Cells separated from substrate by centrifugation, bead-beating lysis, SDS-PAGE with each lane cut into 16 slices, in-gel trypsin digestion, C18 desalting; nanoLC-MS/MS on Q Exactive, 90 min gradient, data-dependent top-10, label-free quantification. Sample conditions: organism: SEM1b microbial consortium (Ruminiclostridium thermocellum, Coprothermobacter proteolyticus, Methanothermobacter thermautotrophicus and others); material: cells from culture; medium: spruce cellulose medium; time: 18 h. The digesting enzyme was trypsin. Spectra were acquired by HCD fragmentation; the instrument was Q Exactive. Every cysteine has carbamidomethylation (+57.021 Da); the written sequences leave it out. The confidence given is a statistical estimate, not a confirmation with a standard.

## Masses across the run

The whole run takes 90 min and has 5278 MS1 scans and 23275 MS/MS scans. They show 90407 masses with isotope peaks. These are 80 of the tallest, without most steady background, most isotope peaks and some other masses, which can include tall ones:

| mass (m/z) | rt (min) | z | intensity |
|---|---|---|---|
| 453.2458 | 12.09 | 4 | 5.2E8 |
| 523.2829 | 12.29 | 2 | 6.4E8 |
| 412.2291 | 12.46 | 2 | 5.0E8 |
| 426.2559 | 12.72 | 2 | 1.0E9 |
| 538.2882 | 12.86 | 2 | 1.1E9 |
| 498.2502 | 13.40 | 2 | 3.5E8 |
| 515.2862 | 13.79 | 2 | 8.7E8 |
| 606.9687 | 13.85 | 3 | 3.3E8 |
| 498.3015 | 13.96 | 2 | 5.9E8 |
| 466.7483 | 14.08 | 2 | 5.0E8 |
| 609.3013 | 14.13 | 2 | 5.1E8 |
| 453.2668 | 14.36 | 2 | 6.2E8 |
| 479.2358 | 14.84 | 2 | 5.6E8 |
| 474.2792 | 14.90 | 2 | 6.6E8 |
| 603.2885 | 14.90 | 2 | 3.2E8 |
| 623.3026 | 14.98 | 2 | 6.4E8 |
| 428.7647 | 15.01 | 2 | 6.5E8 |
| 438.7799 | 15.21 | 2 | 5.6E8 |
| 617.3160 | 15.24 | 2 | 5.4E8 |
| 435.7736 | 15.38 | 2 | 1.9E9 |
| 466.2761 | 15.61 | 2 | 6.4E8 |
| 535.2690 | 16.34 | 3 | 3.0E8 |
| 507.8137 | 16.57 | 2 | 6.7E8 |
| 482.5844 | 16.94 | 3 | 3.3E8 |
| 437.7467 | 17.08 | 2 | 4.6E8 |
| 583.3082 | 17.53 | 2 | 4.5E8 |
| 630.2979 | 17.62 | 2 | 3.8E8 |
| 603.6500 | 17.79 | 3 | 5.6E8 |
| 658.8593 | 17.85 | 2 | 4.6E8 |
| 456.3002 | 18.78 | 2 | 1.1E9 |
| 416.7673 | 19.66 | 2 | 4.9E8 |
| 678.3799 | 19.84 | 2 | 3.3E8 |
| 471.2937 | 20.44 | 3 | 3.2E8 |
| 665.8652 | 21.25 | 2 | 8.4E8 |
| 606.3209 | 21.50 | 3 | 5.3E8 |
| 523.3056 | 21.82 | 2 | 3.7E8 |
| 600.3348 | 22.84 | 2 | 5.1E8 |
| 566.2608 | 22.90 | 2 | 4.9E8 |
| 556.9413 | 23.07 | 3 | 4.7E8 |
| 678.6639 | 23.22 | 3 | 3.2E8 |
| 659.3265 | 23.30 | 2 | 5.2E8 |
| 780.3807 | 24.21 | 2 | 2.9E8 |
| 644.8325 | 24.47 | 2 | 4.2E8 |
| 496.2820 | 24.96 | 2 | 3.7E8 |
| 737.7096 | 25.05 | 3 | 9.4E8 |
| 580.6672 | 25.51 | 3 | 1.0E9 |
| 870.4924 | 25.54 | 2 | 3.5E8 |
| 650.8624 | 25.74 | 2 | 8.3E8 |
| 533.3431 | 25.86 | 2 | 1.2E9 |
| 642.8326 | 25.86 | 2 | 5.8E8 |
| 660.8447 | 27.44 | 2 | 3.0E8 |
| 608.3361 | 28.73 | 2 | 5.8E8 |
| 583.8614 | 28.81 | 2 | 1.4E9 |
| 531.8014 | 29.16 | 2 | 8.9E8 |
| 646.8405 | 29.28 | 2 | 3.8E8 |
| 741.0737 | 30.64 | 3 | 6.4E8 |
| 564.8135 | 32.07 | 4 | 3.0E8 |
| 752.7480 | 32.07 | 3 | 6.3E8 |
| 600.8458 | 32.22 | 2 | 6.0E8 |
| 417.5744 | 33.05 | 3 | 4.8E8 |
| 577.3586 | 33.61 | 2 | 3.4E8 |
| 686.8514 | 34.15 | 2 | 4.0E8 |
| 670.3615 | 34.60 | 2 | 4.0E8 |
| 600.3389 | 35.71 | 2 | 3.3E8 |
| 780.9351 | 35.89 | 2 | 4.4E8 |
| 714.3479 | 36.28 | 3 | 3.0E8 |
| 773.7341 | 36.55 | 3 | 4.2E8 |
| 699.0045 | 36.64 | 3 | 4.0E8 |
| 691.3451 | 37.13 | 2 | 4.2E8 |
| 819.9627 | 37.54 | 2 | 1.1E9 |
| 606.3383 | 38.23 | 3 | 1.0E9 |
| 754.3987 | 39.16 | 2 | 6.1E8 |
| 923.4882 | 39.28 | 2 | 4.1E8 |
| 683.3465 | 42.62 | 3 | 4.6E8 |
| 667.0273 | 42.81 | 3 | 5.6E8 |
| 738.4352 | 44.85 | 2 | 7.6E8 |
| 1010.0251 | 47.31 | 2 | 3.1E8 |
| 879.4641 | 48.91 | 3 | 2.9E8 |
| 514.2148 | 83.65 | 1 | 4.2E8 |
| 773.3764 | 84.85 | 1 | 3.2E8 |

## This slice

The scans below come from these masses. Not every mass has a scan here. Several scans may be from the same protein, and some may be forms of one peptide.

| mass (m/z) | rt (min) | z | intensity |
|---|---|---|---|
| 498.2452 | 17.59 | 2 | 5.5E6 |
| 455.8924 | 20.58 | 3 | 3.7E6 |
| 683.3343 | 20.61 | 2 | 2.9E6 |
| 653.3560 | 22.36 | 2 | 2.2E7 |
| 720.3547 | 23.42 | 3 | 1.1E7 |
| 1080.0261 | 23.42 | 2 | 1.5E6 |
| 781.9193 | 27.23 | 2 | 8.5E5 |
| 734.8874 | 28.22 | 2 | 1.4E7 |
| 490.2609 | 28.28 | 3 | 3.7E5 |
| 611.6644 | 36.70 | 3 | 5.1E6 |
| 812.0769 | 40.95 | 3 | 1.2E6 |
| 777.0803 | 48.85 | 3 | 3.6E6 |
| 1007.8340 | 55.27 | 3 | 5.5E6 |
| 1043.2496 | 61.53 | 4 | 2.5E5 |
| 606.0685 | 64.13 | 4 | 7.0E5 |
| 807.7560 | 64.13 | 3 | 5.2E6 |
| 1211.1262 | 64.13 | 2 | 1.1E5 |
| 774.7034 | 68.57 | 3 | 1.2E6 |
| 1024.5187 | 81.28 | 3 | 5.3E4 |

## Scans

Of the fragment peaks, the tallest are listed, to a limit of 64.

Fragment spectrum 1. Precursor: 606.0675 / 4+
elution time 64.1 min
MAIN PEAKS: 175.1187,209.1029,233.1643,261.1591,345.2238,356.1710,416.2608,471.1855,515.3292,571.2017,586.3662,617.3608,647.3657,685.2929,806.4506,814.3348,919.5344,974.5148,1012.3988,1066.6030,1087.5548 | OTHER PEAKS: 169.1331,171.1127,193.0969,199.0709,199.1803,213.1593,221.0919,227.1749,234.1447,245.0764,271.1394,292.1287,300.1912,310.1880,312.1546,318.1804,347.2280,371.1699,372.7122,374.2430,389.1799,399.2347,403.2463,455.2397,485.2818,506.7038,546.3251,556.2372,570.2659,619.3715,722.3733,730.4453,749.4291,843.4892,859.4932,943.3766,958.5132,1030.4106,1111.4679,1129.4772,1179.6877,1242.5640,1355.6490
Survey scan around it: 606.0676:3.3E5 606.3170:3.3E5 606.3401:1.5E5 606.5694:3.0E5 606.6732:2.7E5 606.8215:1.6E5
Peak annotations: 171.1127 (int(LG)); 175.1187 (y1); 193.0969 (int(GY-CO)); 199.1803 (int(IL-CO)); 209.1029 (b2); 213.1593 (int(VI)); 221.0919 (int(GY)); 227.1749 (int(IL)); 233.1643 (int(LF-CO)); 245.0764 (int(DE)); 261.1591 (int(LF)); 292.1287 (int(GYA)); 300.1912 (int(SVI)); 318.1804 (int(FLG)); 345.2238 (y3); 356.1710 (b3); 374.2430 (int(ILF)); 399.2347 (y4-NH3); 416.2608 (y4); 455.2397 (b4); 506.7038 (b9-H2O^2); 515.3292 (y5); 556.2372 (b10-H2O^2); 570.2659 (b5); 586.3662 (y6); 685.2929 (b6); 749.4291 (y7); 806.4506 (y8); 814.3348 (b7); 919.5344 (y9); 943.3766 (b8); 1012.3988 (b9-H2O); 1030.4106 (b9); 1066.6030 (y10); 1111.4679 (b10-H2O); 1129.4772 (b10); 1179.6877 (y11); 1242.5640 (b11); 1355.6490 (b12)
Possible sequences:
1) AHFVDDEESVILFLGYAVAGLR | confident, 99%
Likely co-fragmented peptide: VFRPFPVDELAQALSK (3+), giving 234.1447 (y2); 347.2280 (y3); 403.2463 (b3); 546.3251 (y5); 617.3608 (y6); 647.3657 (b5); 730.4453 (y7); 843.4892 (b7); 958.5132 (b8); 974.5148 (y9); 1087.5548 (b9)

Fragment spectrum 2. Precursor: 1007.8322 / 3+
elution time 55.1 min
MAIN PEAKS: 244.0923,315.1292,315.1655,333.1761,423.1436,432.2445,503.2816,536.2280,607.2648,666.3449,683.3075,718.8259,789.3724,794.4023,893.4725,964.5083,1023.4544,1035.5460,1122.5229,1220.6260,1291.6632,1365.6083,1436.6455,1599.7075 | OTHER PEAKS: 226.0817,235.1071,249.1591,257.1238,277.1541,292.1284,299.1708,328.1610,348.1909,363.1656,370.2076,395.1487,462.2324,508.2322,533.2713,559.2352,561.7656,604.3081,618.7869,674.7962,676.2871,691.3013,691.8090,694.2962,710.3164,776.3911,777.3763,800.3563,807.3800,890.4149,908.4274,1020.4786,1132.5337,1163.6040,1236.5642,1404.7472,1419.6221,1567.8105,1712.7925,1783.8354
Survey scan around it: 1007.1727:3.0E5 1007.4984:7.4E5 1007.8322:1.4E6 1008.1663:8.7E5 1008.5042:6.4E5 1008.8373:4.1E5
Peak annotations: -
Possible sequences: no reliable match

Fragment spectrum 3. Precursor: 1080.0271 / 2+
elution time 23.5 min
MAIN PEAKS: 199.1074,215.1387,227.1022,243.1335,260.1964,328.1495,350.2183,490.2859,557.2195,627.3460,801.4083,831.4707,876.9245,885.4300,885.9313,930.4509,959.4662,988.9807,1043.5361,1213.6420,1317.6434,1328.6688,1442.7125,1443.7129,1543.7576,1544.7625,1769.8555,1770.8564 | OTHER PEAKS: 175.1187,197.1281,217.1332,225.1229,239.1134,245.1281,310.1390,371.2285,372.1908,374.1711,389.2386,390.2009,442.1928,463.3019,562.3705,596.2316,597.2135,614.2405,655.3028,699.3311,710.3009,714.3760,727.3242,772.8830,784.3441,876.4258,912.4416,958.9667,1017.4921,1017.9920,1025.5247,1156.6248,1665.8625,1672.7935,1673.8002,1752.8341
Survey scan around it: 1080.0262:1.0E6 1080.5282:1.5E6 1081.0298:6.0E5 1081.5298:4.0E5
Peak annotations: 199.1074 (int(PE-CO)); 215.1387 (a2); 217.1332 (int(FP-CO)); 225.1229 (b2-H2O); 227.1022 (int(PE)); 239.1134 (int(HT)); 243.1335 (b2); 245.1281 (int(FP)); 260.1964 (y2); 310.1390 (int(PET-H2O)); 328.1495 (int(PET)); 371.2285 (y3-H2O); 372.1908 (b3-H2O); 374.1711 (int(FPE)); 389.2386 (y3); 390.2009 (b3); 442.1928 (int(PETN)); 490.2859 (y4); 557.2195 (int(PETND)); 614.2405 (int(PETNDG)); 627.3460 (y5); 699.3311 (b6-H2O); 714.3760 (y6); 801.4083 (y7); 876.4258 (y16-H2O^2); 885.4300 (y16^2); 885.9313 (y16^2 iso1); 912.4416 (y8-H2O); 930.4509 (y8); 958.9667 (y17^2); 1025.5247 (y9-H2O); 1043.5361 (y9); 1156.6248 (y10); 1213.6420 (y11); 1328.6688 (y12); 1442.7125 (y13); 1443.7129 (y13 iso1); 1543.7576 (y14); 1544.7625 (y14 iso1); 1672.7935 (y15); 1673.8002 (y15 iso1); 1769.8555 (y16); 1770.8564 (y16 iso1)
Possible sequences:
1) ELFPETNDGIIESSHTELK | confident, 99%

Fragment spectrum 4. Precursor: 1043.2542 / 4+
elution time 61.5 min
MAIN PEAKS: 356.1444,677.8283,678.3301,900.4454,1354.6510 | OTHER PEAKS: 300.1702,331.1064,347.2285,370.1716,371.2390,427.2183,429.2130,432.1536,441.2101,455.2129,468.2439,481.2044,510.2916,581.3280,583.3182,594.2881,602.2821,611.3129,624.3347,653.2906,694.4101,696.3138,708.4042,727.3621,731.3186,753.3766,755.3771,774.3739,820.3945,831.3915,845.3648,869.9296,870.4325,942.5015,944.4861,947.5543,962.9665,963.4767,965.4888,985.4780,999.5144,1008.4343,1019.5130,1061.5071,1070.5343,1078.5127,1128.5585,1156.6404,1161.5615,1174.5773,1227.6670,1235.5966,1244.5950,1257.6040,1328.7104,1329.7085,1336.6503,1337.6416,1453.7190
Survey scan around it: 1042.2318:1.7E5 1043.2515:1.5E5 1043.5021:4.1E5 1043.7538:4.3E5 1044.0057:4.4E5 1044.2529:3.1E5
Peak annotations: 300.1702 (int(WL)); 347.2285 (y3); 356.1444 (int(PEE)); 370.1716 (int(PSAN)); 441.2101 (int(PSANA)); 455.2129 (int(VPEE)); 510.2916 (y4); 602.2821 (int(PEEVF)); 624.3347 (y5); 653.2906 (b7-H2O); 677.8283 (y11^2); 678.3301 (y11^2 iso1); 727.3621 (y12^2); 753.3766 (y6); 869.9296 (b18^2); 870.4325 (b18^2 iso1); 900.4454 (y7); 999.5144 (y8); 1128.5585 (y9); 1174.5773 (b12); 1257.6040 (y10); 1336.6503 (y11-H2O); 1354.6510 (y11); 1453.7190 (y12)
Possible sequences:
1) TEPSANAGLYGIVGDGVHM[Oxidation]VWLTGGSMVPEEVFENYLSK | tentative, 50%
2) TEPSANAGLYGIVGDGVHMVWLTGGSM[Oxidation]VPEEVFENYLSK | tentative, 40%
The doubt is over which residue is modified.

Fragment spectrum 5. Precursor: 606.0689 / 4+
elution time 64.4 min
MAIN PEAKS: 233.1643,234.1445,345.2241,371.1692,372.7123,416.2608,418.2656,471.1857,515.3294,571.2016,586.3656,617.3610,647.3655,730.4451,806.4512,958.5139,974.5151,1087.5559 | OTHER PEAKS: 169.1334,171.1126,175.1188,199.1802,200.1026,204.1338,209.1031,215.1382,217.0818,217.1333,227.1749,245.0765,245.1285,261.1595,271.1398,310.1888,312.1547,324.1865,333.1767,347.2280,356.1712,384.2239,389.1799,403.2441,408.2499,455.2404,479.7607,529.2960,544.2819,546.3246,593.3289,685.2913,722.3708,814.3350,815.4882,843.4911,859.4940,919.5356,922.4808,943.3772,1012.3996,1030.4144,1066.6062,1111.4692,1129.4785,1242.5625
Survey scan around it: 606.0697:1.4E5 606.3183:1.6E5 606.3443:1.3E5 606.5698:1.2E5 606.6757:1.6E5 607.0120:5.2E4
The same precursor as scan 1 and at about the same time. Recurring here: that scan's y1, y3, y4, y5, y6, y8, y9 and y10.
Peak annotations: 175.1188 (y1); 209.1031 (b2); 345.2241 (y3); 356.1712 (b3); 416.2608 (y4); 455.2404 (b4); 515.3294 (y5); 586.3656 (y6); 685.2913 (b6); 806.4512 (y8); 814.3350 (b7); 919.5356 (y9); 943.3772 (b8); 1012.3996 (b9-H2O); 1030.4144 (b9); 1066.6062 (y10); 1111.4692 (b10-H2O); 1129.4785 (b10); 1242.5625 (b11)
Possible sequences:
1) AHFVDDEESVILFLGYAVAGLR | confident, 99%
Likely co-fragmented peptide: VFRPFPVDELAQALSK (3+), giving 234.1445 (y2); 347.2280 (y3); 403.2441 (b3); 418.2656 (y4); 546.3246 (y5); 617.3610 (y6); 647.3655 (b5); 730.4451 (y7); 843.4911 (b7); 958.5139 (b8); 974.5151 (y9); 1087.5559 (b9)

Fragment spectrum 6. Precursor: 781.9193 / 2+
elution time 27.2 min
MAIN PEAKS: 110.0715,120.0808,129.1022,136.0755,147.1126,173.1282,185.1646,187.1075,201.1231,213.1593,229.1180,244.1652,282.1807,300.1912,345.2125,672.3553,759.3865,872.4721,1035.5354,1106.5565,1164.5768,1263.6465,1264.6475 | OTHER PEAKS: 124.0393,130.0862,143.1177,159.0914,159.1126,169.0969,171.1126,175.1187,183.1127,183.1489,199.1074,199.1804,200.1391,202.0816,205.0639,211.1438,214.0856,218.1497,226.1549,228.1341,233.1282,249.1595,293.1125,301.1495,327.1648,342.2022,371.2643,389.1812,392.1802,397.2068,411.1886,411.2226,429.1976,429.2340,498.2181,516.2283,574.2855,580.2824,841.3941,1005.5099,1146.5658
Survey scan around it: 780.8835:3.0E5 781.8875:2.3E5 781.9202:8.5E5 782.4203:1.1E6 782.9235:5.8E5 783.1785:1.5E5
Peak annotations: 129.1022 (y1-H2O); 130.0862 (y1-NH3); 136.0755 (imm. Y); 147.1126 (y1); 159.1126 (a2); 169.0969 (b2-H2O); 171.1126 (int(PT-CO)); 173.1282 (int(SI-CO)); 183.1127 (int(SI-H2O)); 185.1646 (int(IV-CO)); 187.1075 (b2); 199.1074 (int(PT)); 201.1231 (int(SI)); 213.1593 (int(IV)); 226.1549 (y2-H2O); 229.1180 (int(VE)); 244.1652 (y2); 282.1807 (b3-H2O); 293.1125 (int(EY)); 300.1912 (b3); 342.2022 (int(IVE)); 345.2125 (y3); 392.1802 (int(VEY)); 429.1976 (int(PTET)); 429.2340 (int(SIVE)); 672.3553 (y6); 759.3865 (y7); 872.4721 (y8); 1035.5354 (y9); 1146.5658 (y10-H2O); 1164.5768 (y10); 1263.6465 (y11); 1264.6475 (y11 iso1)
Possible sequences:
1) VSIVEYISPTETPK | confident, 99%

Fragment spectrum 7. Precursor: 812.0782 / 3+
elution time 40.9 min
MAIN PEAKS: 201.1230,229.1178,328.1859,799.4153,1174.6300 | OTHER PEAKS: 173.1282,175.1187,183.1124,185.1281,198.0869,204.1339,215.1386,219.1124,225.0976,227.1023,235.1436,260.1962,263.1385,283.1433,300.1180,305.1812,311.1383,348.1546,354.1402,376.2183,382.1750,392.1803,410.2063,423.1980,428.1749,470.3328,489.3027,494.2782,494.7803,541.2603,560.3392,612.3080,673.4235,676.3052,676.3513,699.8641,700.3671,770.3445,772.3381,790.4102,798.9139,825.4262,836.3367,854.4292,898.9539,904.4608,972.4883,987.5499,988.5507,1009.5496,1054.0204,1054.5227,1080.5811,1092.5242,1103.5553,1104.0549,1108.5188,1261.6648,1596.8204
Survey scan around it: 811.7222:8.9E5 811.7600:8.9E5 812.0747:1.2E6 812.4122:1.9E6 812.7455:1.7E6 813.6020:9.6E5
Peak annotations: 185.1281 (int(LA)); 201.1230 (a2); 204.1339 (y2); 219.1124 (int(FA)); 225.0976 (int(HS)); 227.1023 (int(EP)); 229.1178 (b2); 235.1436 (int(VY-CO)); 263.1385 (int(VY)); 283.1433 (int(YF-CO)); 305.1812 (y3); 311.1383 (int(YF)); 328.1859 (b3); 348.1546 (int(FAE)); 376.2183 (y4); 382.1750 (int(YFA)); 392.1803 (int(EVY)); 410.2063 (int(VYF)); 423.1980 (int(PTHS)); 489.3027 (y5); 560.3392 (y6); 673.4235 (y7); 699.8641 (y13^2); 700.3671 (y13^2 iso1); 798.9139 (y15^2); 799.4153 (y15^2 iso1); 854.4292 (y16-H2O^2); 898.9539 (y17^2); 972.4883 (y18^2); 1054.0204 (y19^2); 1054.5227 (y19^2 iso1); 1103.5553 (y20^2); 1104.0549 (y20^2 iso1); 1174.6300 (y11); 1261.6648 (y12); 1596.8204 (y15)
Possible sequences:
1) VEVYFAEPTHSPCMLLALATGK | confident, 99%

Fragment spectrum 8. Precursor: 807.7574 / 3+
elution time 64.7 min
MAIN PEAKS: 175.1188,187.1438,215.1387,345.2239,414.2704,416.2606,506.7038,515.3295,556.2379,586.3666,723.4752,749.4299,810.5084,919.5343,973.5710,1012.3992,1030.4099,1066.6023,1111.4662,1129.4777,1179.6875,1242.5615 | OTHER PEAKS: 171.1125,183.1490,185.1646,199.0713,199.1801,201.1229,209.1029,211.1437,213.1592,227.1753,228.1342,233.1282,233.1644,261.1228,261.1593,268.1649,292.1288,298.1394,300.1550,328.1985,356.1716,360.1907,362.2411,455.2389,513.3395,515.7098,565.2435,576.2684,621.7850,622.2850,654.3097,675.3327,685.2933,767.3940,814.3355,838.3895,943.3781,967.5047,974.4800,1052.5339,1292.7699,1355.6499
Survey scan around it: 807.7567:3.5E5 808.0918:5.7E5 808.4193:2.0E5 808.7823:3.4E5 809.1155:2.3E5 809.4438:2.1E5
The same neutral mass as scan 5, in a different charge state and at about the same time. Recurring here: scan 5's b11, y1, y3, y4, y5, y6, y9 and y10.
Peak annotations: 171.1125 (int(LG)); 175.1188 (y1); 185.1646 (int(VI-CO)); 199.1801 (int(IL-CO)); 209.1029 (b2); 213.1592 (int(VI)); 227.1753 (int(IL)); 228.1342 (int(VAG)); 233.1644 (int(LF-CO)); 261.1593 (int(LF)); 292.1288 (int(GYA)); 328.1985 (y3-NH3); 345.2239 (y3); 356.1716 (b3); 416.2606 (y4); 455.2389 (b4); 506.7038 (b9-H2O^2); 515.3295 (y5); 515.7098 (b9^2); 556.2379 (b10-H2O^2); 565.2435 (b10^2); 586.3666 (y6); 621.7850 (b11^2); 622.2850 (b11^2 iso1); 685.2933 (b6); 749.4299 (y7); 814.3355 (b7); 919.5343 (y9); 943.3781 (b8); 1012.3992 (b9-H2O); 1030.4099 (b9); 1066.6023 (y10); 1111.4662 (b10-H2O); 1129.4777 (b10); 1179.6875 (y11); 1242.5615 (b11); 1292.7699 (y12); 1355.6499 (b12)
Possible sequences:
1) AHFVDDEESVILFLGYAVAGLR | confident, 99%

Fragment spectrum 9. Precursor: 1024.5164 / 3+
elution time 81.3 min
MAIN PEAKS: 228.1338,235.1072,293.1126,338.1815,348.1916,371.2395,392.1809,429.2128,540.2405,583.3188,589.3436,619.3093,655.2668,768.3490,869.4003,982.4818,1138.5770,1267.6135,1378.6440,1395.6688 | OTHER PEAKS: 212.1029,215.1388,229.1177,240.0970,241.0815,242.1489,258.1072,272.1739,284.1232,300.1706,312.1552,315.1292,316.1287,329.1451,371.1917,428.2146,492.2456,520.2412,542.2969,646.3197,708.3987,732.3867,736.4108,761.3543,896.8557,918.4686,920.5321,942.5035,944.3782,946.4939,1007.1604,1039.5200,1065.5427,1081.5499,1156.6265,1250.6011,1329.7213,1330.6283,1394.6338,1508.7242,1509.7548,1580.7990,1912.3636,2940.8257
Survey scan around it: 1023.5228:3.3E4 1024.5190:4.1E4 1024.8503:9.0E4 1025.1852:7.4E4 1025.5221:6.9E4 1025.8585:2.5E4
Peak annotations: 215.1388 (int(IT)); 228.1338 (b3); 229.1177 (int(EV)); 240.0970 (int(EQ-H2O)); 242.1489 (int(LQ)); 258.1072 (int(EQ)); 272.1739 (int(LW-CO)); 293.1126 (int(YE)); 300.1706 (int(LW)); 315.1292 (int(QEG)); 329.1451 (int(AEQ)); 338.1815 (y2); 371.1917 (int(LQE)); 392.1809 (int(YEV)); 428.2146 (int(AEQV)); 492.2456 (a5); 520.2412 (b5); 540.2405 (y4); 619.3093 (b6); 655.2668 (y5); 732.3867 (b7); 768.3490 (y6); 869.4003 (y7); 918.4686 (b8); 982.4818 (y8); 1065.5427 (b9); 1081.5499 (y9); 1138.5770 (y10); 1250.6011 (y11-NH3); 1267.6135 (y11); 1378.6440 (y12-NH3); 1395.6688 (y12)
Possible sequences:
1) GGIYEVLWFAEQVALQEGVITLDSDYR | confident, 99%

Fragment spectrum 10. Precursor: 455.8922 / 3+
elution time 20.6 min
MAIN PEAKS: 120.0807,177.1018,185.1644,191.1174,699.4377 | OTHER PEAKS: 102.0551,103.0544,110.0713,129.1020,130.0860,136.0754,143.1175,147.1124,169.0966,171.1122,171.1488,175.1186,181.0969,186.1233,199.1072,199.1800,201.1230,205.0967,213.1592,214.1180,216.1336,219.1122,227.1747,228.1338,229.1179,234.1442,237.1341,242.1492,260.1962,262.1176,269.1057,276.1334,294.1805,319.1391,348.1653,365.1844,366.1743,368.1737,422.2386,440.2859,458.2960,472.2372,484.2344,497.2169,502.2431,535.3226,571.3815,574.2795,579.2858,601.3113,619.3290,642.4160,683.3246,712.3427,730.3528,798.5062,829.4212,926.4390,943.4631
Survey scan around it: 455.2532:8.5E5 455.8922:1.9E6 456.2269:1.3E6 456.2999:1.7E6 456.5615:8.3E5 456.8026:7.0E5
Peak annotations: 102.0551 (imm. E); 110.0713 (imm. H); 120.0807 (imm. F); 129.1020 (y1-H2O); 130.0860 (y1-NH3); 147.1124 (y1); 177.1018 (int(FG-CO)); 186.1233 (int(NV-CO)); 191.1174 (a2); 201.1230 (int(VE-CO)); 205.0967 (int(FG)); 214.1180 (int(NV)); 216.1336 (y2-H2O); 219.1122 (b2); 229.1179 (int(VE)); 234.1442 (y2); 237.1341 (int(VH)); 262.1176 (int(FN)); 269.1057 (int(HM)); 276.1334 (b3); 319.1391 (int(GFN)); 348.1653 (int(EVH-H2O)); 365.1844 (y3); 366.1743 (int(EVH)); 368.1737 (int(VHM)); 472.2372 (y8^2); 484.2344 (y4-H2O); 497.2169 (int(EVHM)); 502.2431 (y4); 574.2795 (y10^2); 601.3113 (y5); 712.3427 (y6-H2O); 730.3528 (y6); 829.4212 (y7); 926.4390 (y8-NH3); 943.4631 (y8)
Possible sequences:
1) AFGFNVEVHMSK | confident, 99%
Likely co-fragmented peptide: IVGALPTIK (2+), giving 213.1592 (b2); 260.1962 (y2); 458.2960 (y4); 571.3815 (y5); 642.4160 (y6); 699.4377 (y7); 798.5062 (y8)

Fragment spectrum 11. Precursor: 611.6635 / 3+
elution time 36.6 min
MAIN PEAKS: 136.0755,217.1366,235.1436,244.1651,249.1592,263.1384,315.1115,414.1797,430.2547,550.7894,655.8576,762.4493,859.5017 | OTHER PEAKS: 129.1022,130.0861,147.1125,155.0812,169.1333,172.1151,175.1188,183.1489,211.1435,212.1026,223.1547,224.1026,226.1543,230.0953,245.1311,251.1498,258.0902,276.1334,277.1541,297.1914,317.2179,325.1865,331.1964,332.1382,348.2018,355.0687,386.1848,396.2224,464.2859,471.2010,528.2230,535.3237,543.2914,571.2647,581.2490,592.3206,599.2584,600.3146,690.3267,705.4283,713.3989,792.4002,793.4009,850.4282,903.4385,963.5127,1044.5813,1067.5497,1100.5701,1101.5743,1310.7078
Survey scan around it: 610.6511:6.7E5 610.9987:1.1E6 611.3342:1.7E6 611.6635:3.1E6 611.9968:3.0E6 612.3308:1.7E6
Peak annotations: 129.1022 (y1-H2O); 130.0861 (y1-NH3); 136.0755 (imm. Y); 147.1125 (y1); 155.0812 (int(PG)); 183.1489 (int(IP-CO)); 211.1435 (int(IP)); 212.1026 (int(PGG)); 230.0953 (int(PC-CO)); 235.1436 (a2); 245.1311 (b2-H2O); 249.1592 (int(YI-CO)); 258.0902 (int(PC)); 263.1384 (b2); 276.1334 (int(AFG)); 277.1541 (int(YI)); 315.1115 (int(PCG)); 317.2179 (y3); 325.1865 (int(PGGI)); 396.2224 (int(PGGIA)); 414.1797 (int(PCGV)); 430.2547 (y9^2); 464.2859 (y4); 471.2010 (int(PCGVG)); 528.2230 (int(PCGVGG)); 535.3237 (y5); 543.2914 (int(PGGIAF)); 592.3206 (y14-NH3^2); 690.3267 (b6); 705.4283 (y7); 762.4493 (y8); 859.5017 (y9); 903.4385 (b9); 1044.5813 (y12)
Possible sequences:
1) VYIPCGVGGAPGGIAFGLK | confident, 99%

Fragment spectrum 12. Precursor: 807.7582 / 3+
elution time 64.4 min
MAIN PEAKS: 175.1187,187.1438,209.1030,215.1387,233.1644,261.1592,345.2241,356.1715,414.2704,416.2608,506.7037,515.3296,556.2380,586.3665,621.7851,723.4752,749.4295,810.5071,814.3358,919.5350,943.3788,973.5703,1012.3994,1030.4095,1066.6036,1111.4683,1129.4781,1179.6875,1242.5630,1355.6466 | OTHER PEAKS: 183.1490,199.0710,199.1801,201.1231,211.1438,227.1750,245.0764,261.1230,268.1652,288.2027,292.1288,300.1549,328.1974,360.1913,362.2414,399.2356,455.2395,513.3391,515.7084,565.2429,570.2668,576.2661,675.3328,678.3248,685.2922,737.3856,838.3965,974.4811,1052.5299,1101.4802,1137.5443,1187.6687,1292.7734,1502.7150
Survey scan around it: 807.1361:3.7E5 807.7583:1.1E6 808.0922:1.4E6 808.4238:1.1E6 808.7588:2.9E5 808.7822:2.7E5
The same precursor as scan 8 and at about the same time. Shared peaks include scan 8's y4, y5, y6, y7, y9, y10, y11 and y12.
Peak annotations: 175.1187 (y1); 199.1801 (int(IL-CO)); 209.1030 (b2); 227.1750 (int(IL)); 233.1644 (int(LF-CO)); 245.0764 (int(DE)); 261.1592 (int(LF)); 288.2027 (y2); 292.1288 (int(GYA)); 328.1974 (y3-NH3); 345.2241 (y3); 356.1715 (b3); 399.2356 (y4-NH3); 416.2608 (y4); 455.2395 (b4); 506.7037 (b9-H2O^2); 515.3296 (y5); 515.7084 (b9^2); 556.2380 (b10-H2O^2); 565.2429 (b10^2); 570.2668 (b5); 586.3665 (y6); 621.7851 (b11^2); 678.3248 (b12^2); 685.2922 (b6); 749.4295 (y7); 814.3358 (b7); 919.5350 (y9); 943.3788 (b8); 1012.3994 (b9-H2O); 1030.4095 (b9); 1066.6036 (y10); 1101.4802 (a10); 1111.4683 (b10-H2O); 1129.4781 (b10); 1179.6875 (y11); 1242.5630 (b11); 1292.7734 (y12); 1355.6466 (b12); 1502.7150 (b13)
Possible sequences:
1) AHFVDDEESVILFLGYAVAGLR | fairly confident, 90%

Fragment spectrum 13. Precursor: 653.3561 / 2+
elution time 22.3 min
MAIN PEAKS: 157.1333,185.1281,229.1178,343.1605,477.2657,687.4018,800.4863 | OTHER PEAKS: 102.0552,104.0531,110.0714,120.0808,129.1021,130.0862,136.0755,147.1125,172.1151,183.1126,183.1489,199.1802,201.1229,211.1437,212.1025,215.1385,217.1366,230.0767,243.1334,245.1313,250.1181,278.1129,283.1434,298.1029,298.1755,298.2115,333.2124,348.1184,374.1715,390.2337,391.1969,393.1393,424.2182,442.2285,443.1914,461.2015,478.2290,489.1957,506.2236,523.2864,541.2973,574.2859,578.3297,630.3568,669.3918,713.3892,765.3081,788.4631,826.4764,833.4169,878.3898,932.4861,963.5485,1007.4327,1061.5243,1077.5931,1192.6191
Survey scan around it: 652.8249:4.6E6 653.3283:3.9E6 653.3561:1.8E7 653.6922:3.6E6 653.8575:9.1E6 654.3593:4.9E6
Peak annotations: 129.1021 (y1-H2O); 130.0862 (y1-NH3); 136.0755 (imm. Y); 147.1125 (y1); 183.1489 (int(LP-CO)); 201.1229 (a2); 211.1437 (int(LP)); 229.1178 (b2); 230.0767 (int(DN)); 250.1181 (int(NY-CO)); 278.1129 (int(NY)); 298.1755 (int(PIS)); 333.2124 (y3); 343.1605 (b3); 390.2337 (y4); 391.1969 (int(NYL)); 393.1393 (int(DNY)); 442.2285 (int(PISGS)); 477.2657 (y5); 478.2290 (a4); 489.1957 (b4-NH3); 506.2236 (b4); 541.2973 (int(PISGSV)); 669.3918 (y7-H2O); 687.4018 (y7); 800.4863 (y8); 963.5485 (y9); 1077.5931 (y10); 1192.6191 (y11)
Possible sequences:
1) LDNYLPISGSVK | confident, 99%

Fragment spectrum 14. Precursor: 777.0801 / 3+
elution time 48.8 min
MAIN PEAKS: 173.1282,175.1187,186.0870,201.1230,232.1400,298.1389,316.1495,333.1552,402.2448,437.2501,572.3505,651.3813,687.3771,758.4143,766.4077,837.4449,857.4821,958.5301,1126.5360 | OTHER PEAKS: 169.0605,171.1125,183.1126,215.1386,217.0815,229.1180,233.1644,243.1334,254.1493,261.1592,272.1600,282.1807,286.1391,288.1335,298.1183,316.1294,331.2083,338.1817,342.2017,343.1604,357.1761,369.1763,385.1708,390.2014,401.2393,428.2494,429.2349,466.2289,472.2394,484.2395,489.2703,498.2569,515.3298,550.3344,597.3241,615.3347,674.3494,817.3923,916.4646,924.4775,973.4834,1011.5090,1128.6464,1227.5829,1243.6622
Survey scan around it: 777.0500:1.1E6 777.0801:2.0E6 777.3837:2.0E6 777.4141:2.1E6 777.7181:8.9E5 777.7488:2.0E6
Peak annotations: 171.1125 (int(GL)); 173.1282 (a2); 175.1187 (y1); 183.1126 (b2-H2O); 201.1230 (b2); 215.1386 (int(IT)); 229.1180 (int(DI)); 232.1400 (y2); 254.1493 (int(GIT-H2O)); 272.1600 (int(GIT)); 286.1391 (int(GLD)); 298.1389 (b3-H2O); 316.1495 (b3); 331.2083 (y3); 343.1604 (int(GLDG)); 357.1761 (int(ADGL)); 401.2393 (a4); 402.2448 (y4); 429.2349 (b4); 498.2569 (b5-H2O); 515.3298 (y5); 572.3505 (y6); 597.3241 (b6-H2O); 615.3347 (b6); 687.3771 (y7); 758.4143 (y8); 817.3923 (b8); 857.4821 (y9); 916.4646 (b9); 958.5301 (y10); 973.4834 (b10); 1243.6622 (y13)
Possible sequences:
1) LSDISVSDVGLDGITVADGLAVGR | confident, 99%
Likely co-fragmented peptide: GQFIEVIEWTDSSADTIVYR (3+), giving 186.0870 (b2); 333.1552 (b3); 338.1817 (y2); 437.2501 (y3); 550.3344 (y4); 651.3813 (y5); 674.3494 (b6); 766.4077 (y6); 837.4449 (y7); 924.4775 (y8); 1011.5090 (y9); 1126.5360 (y10); 1227.5829 (y11)

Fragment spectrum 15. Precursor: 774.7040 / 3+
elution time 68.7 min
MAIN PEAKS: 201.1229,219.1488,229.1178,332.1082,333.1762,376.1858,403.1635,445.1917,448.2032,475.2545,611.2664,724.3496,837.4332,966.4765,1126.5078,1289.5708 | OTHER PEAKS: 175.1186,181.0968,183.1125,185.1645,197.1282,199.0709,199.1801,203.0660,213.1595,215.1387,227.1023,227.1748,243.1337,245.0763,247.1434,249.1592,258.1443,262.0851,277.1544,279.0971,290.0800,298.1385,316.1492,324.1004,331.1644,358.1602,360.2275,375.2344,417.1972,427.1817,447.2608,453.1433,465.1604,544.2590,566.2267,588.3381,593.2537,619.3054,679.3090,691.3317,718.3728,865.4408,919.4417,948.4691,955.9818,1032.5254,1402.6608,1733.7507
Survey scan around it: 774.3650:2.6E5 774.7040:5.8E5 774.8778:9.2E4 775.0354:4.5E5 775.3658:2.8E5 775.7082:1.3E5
Peak annotations: -
Possible sequences: unassigned

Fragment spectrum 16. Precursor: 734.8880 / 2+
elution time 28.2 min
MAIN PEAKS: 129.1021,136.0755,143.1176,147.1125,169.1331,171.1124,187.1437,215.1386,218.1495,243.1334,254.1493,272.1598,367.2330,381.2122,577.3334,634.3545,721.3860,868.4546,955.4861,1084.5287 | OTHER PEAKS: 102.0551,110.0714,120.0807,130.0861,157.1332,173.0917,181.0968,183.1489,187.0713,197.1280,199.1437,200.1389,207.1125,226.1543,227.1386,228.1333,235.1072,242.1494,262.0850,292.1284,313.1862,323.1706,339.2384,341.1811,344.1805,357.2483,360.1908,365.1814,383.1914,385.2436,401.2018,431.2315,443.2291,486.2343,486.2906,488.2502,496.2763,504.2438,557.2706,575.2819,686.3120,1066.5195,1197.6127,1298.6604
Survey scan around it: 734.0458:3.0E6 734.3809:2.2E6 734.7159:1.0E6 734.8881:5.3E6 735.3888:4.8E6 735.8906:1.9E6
Peak annotations: 102.0551 (imm. E); 120.0807 (imm. F); 129.1021 (y1-H2O); 130.0861 (y1-NH3); 136.0755 (imm. Y); 143.1176 (a2); 147.1125 (y1); 169.1331 (int(PV-CO)); 171.1124 (b2); 187.1437 (int(IT-CO)); 197.1280 (int(PV)); 200.1389 (y2-H2O); 207.1125 (int(SF-CO)); 215.1386 (int(IT)); 218.1495 (y2); 235.1072 (int(SF)); 243.1334 (int(LE)); 254.1493 (b3-H2O); 272.1598 (b3); 292.1284 (int(FSG)); 341.1811 (int(SGPV)); 344.1805 (int(TLE)); 357.2483 (a4); 360.1908 (int(PVY)); 367.2330 (b4-H2O); 381.2122 (y3); 385.2436 (b4); 496.2763 (b5-H2O); 577.3334 (y5); 634.3545 (y6); 721.3860 (y7); 868.4546 (y8); 955.4861 (y9); 1066.5195 (y10-H2O); 1084.5287 (y10); 1197.6127 (y11); 1298.6604 (y12)
Possible sequences:
1) GITLESFSGPVYAK | confident, 99%

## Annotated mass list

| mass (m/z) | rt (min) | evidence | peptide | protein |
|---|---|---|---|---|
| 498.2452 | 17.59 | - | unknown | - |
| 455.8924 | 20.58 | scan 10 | AFGFNVEVHMSK | dsdA |
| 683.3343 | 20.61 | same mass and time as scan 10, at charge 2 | AFGFNVEVHMSK | dsdA |
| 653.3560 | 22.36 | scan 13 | LDNYLPISGSVK | dsdA |
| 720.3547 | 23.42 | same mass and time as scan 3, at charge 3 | ELFPETNDGIIESSHTELK | dsdA |
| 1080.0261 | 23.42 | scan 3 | ELFPETNDGIIESSHTELK | dsdA |
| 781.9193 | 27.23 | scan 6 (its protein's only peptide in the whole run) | VSIVEYISPTETPK | SAM dependent methyltransferase (A3DK78) (rests on one peptide) |
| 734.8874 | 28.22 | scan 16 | GITLESFSGPVYAK | dsdA |
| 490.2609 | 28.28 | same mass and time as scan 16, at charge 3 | GITLESFSGPVYAK | dsdA |
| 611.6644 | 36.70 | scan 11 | VYIPCGVGGAPGGIAFGLK | dsdA |
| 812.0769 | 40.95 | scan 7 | VEVYFAEPTHSPCMLLALATGK | dsdA |
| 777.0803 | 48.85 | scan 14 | LSDISVSDVGLDGITVADGLAVGR | dsdA |
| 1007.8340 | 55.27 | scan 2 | unknown | - |
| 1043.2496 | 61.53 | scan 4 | TEPSANAGLYGIVGDGVHM[Oxidation]VWLTGGSMVPEEVFENYLSK (site uncertain) | dsdA |
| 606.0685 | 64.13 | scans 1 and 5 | AHFVDDEESVILFLGYAVAGLR | dsdA |
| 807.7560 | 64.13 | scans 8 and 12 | AHFVDDEESVILFLGYAVAGLR | dsdA |
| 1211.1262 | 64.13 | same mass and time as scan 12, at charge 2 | AHFVDDEESVILFLGYAVAGLR | dsdA |
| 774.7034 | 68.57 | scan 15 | unknown | - |
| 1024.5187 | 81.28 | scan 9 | GGIYEVLWFAEQVALQEGVITLDSDYR | dsdA |

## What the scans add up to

- Scans 1, 3, 4, 5, 7, 8, 9, 10, 11, 12, 13, 14 and 16: 10 peptides of Probable D-serine dehydratase (dsdA, B5Y6G7, Coprothermobacter proteolyticus). These scans cover residues 57-75, 82-107, 110-136, 170-181, 222-243, 261-279, 286-331 and 370-408 of its 412 residues.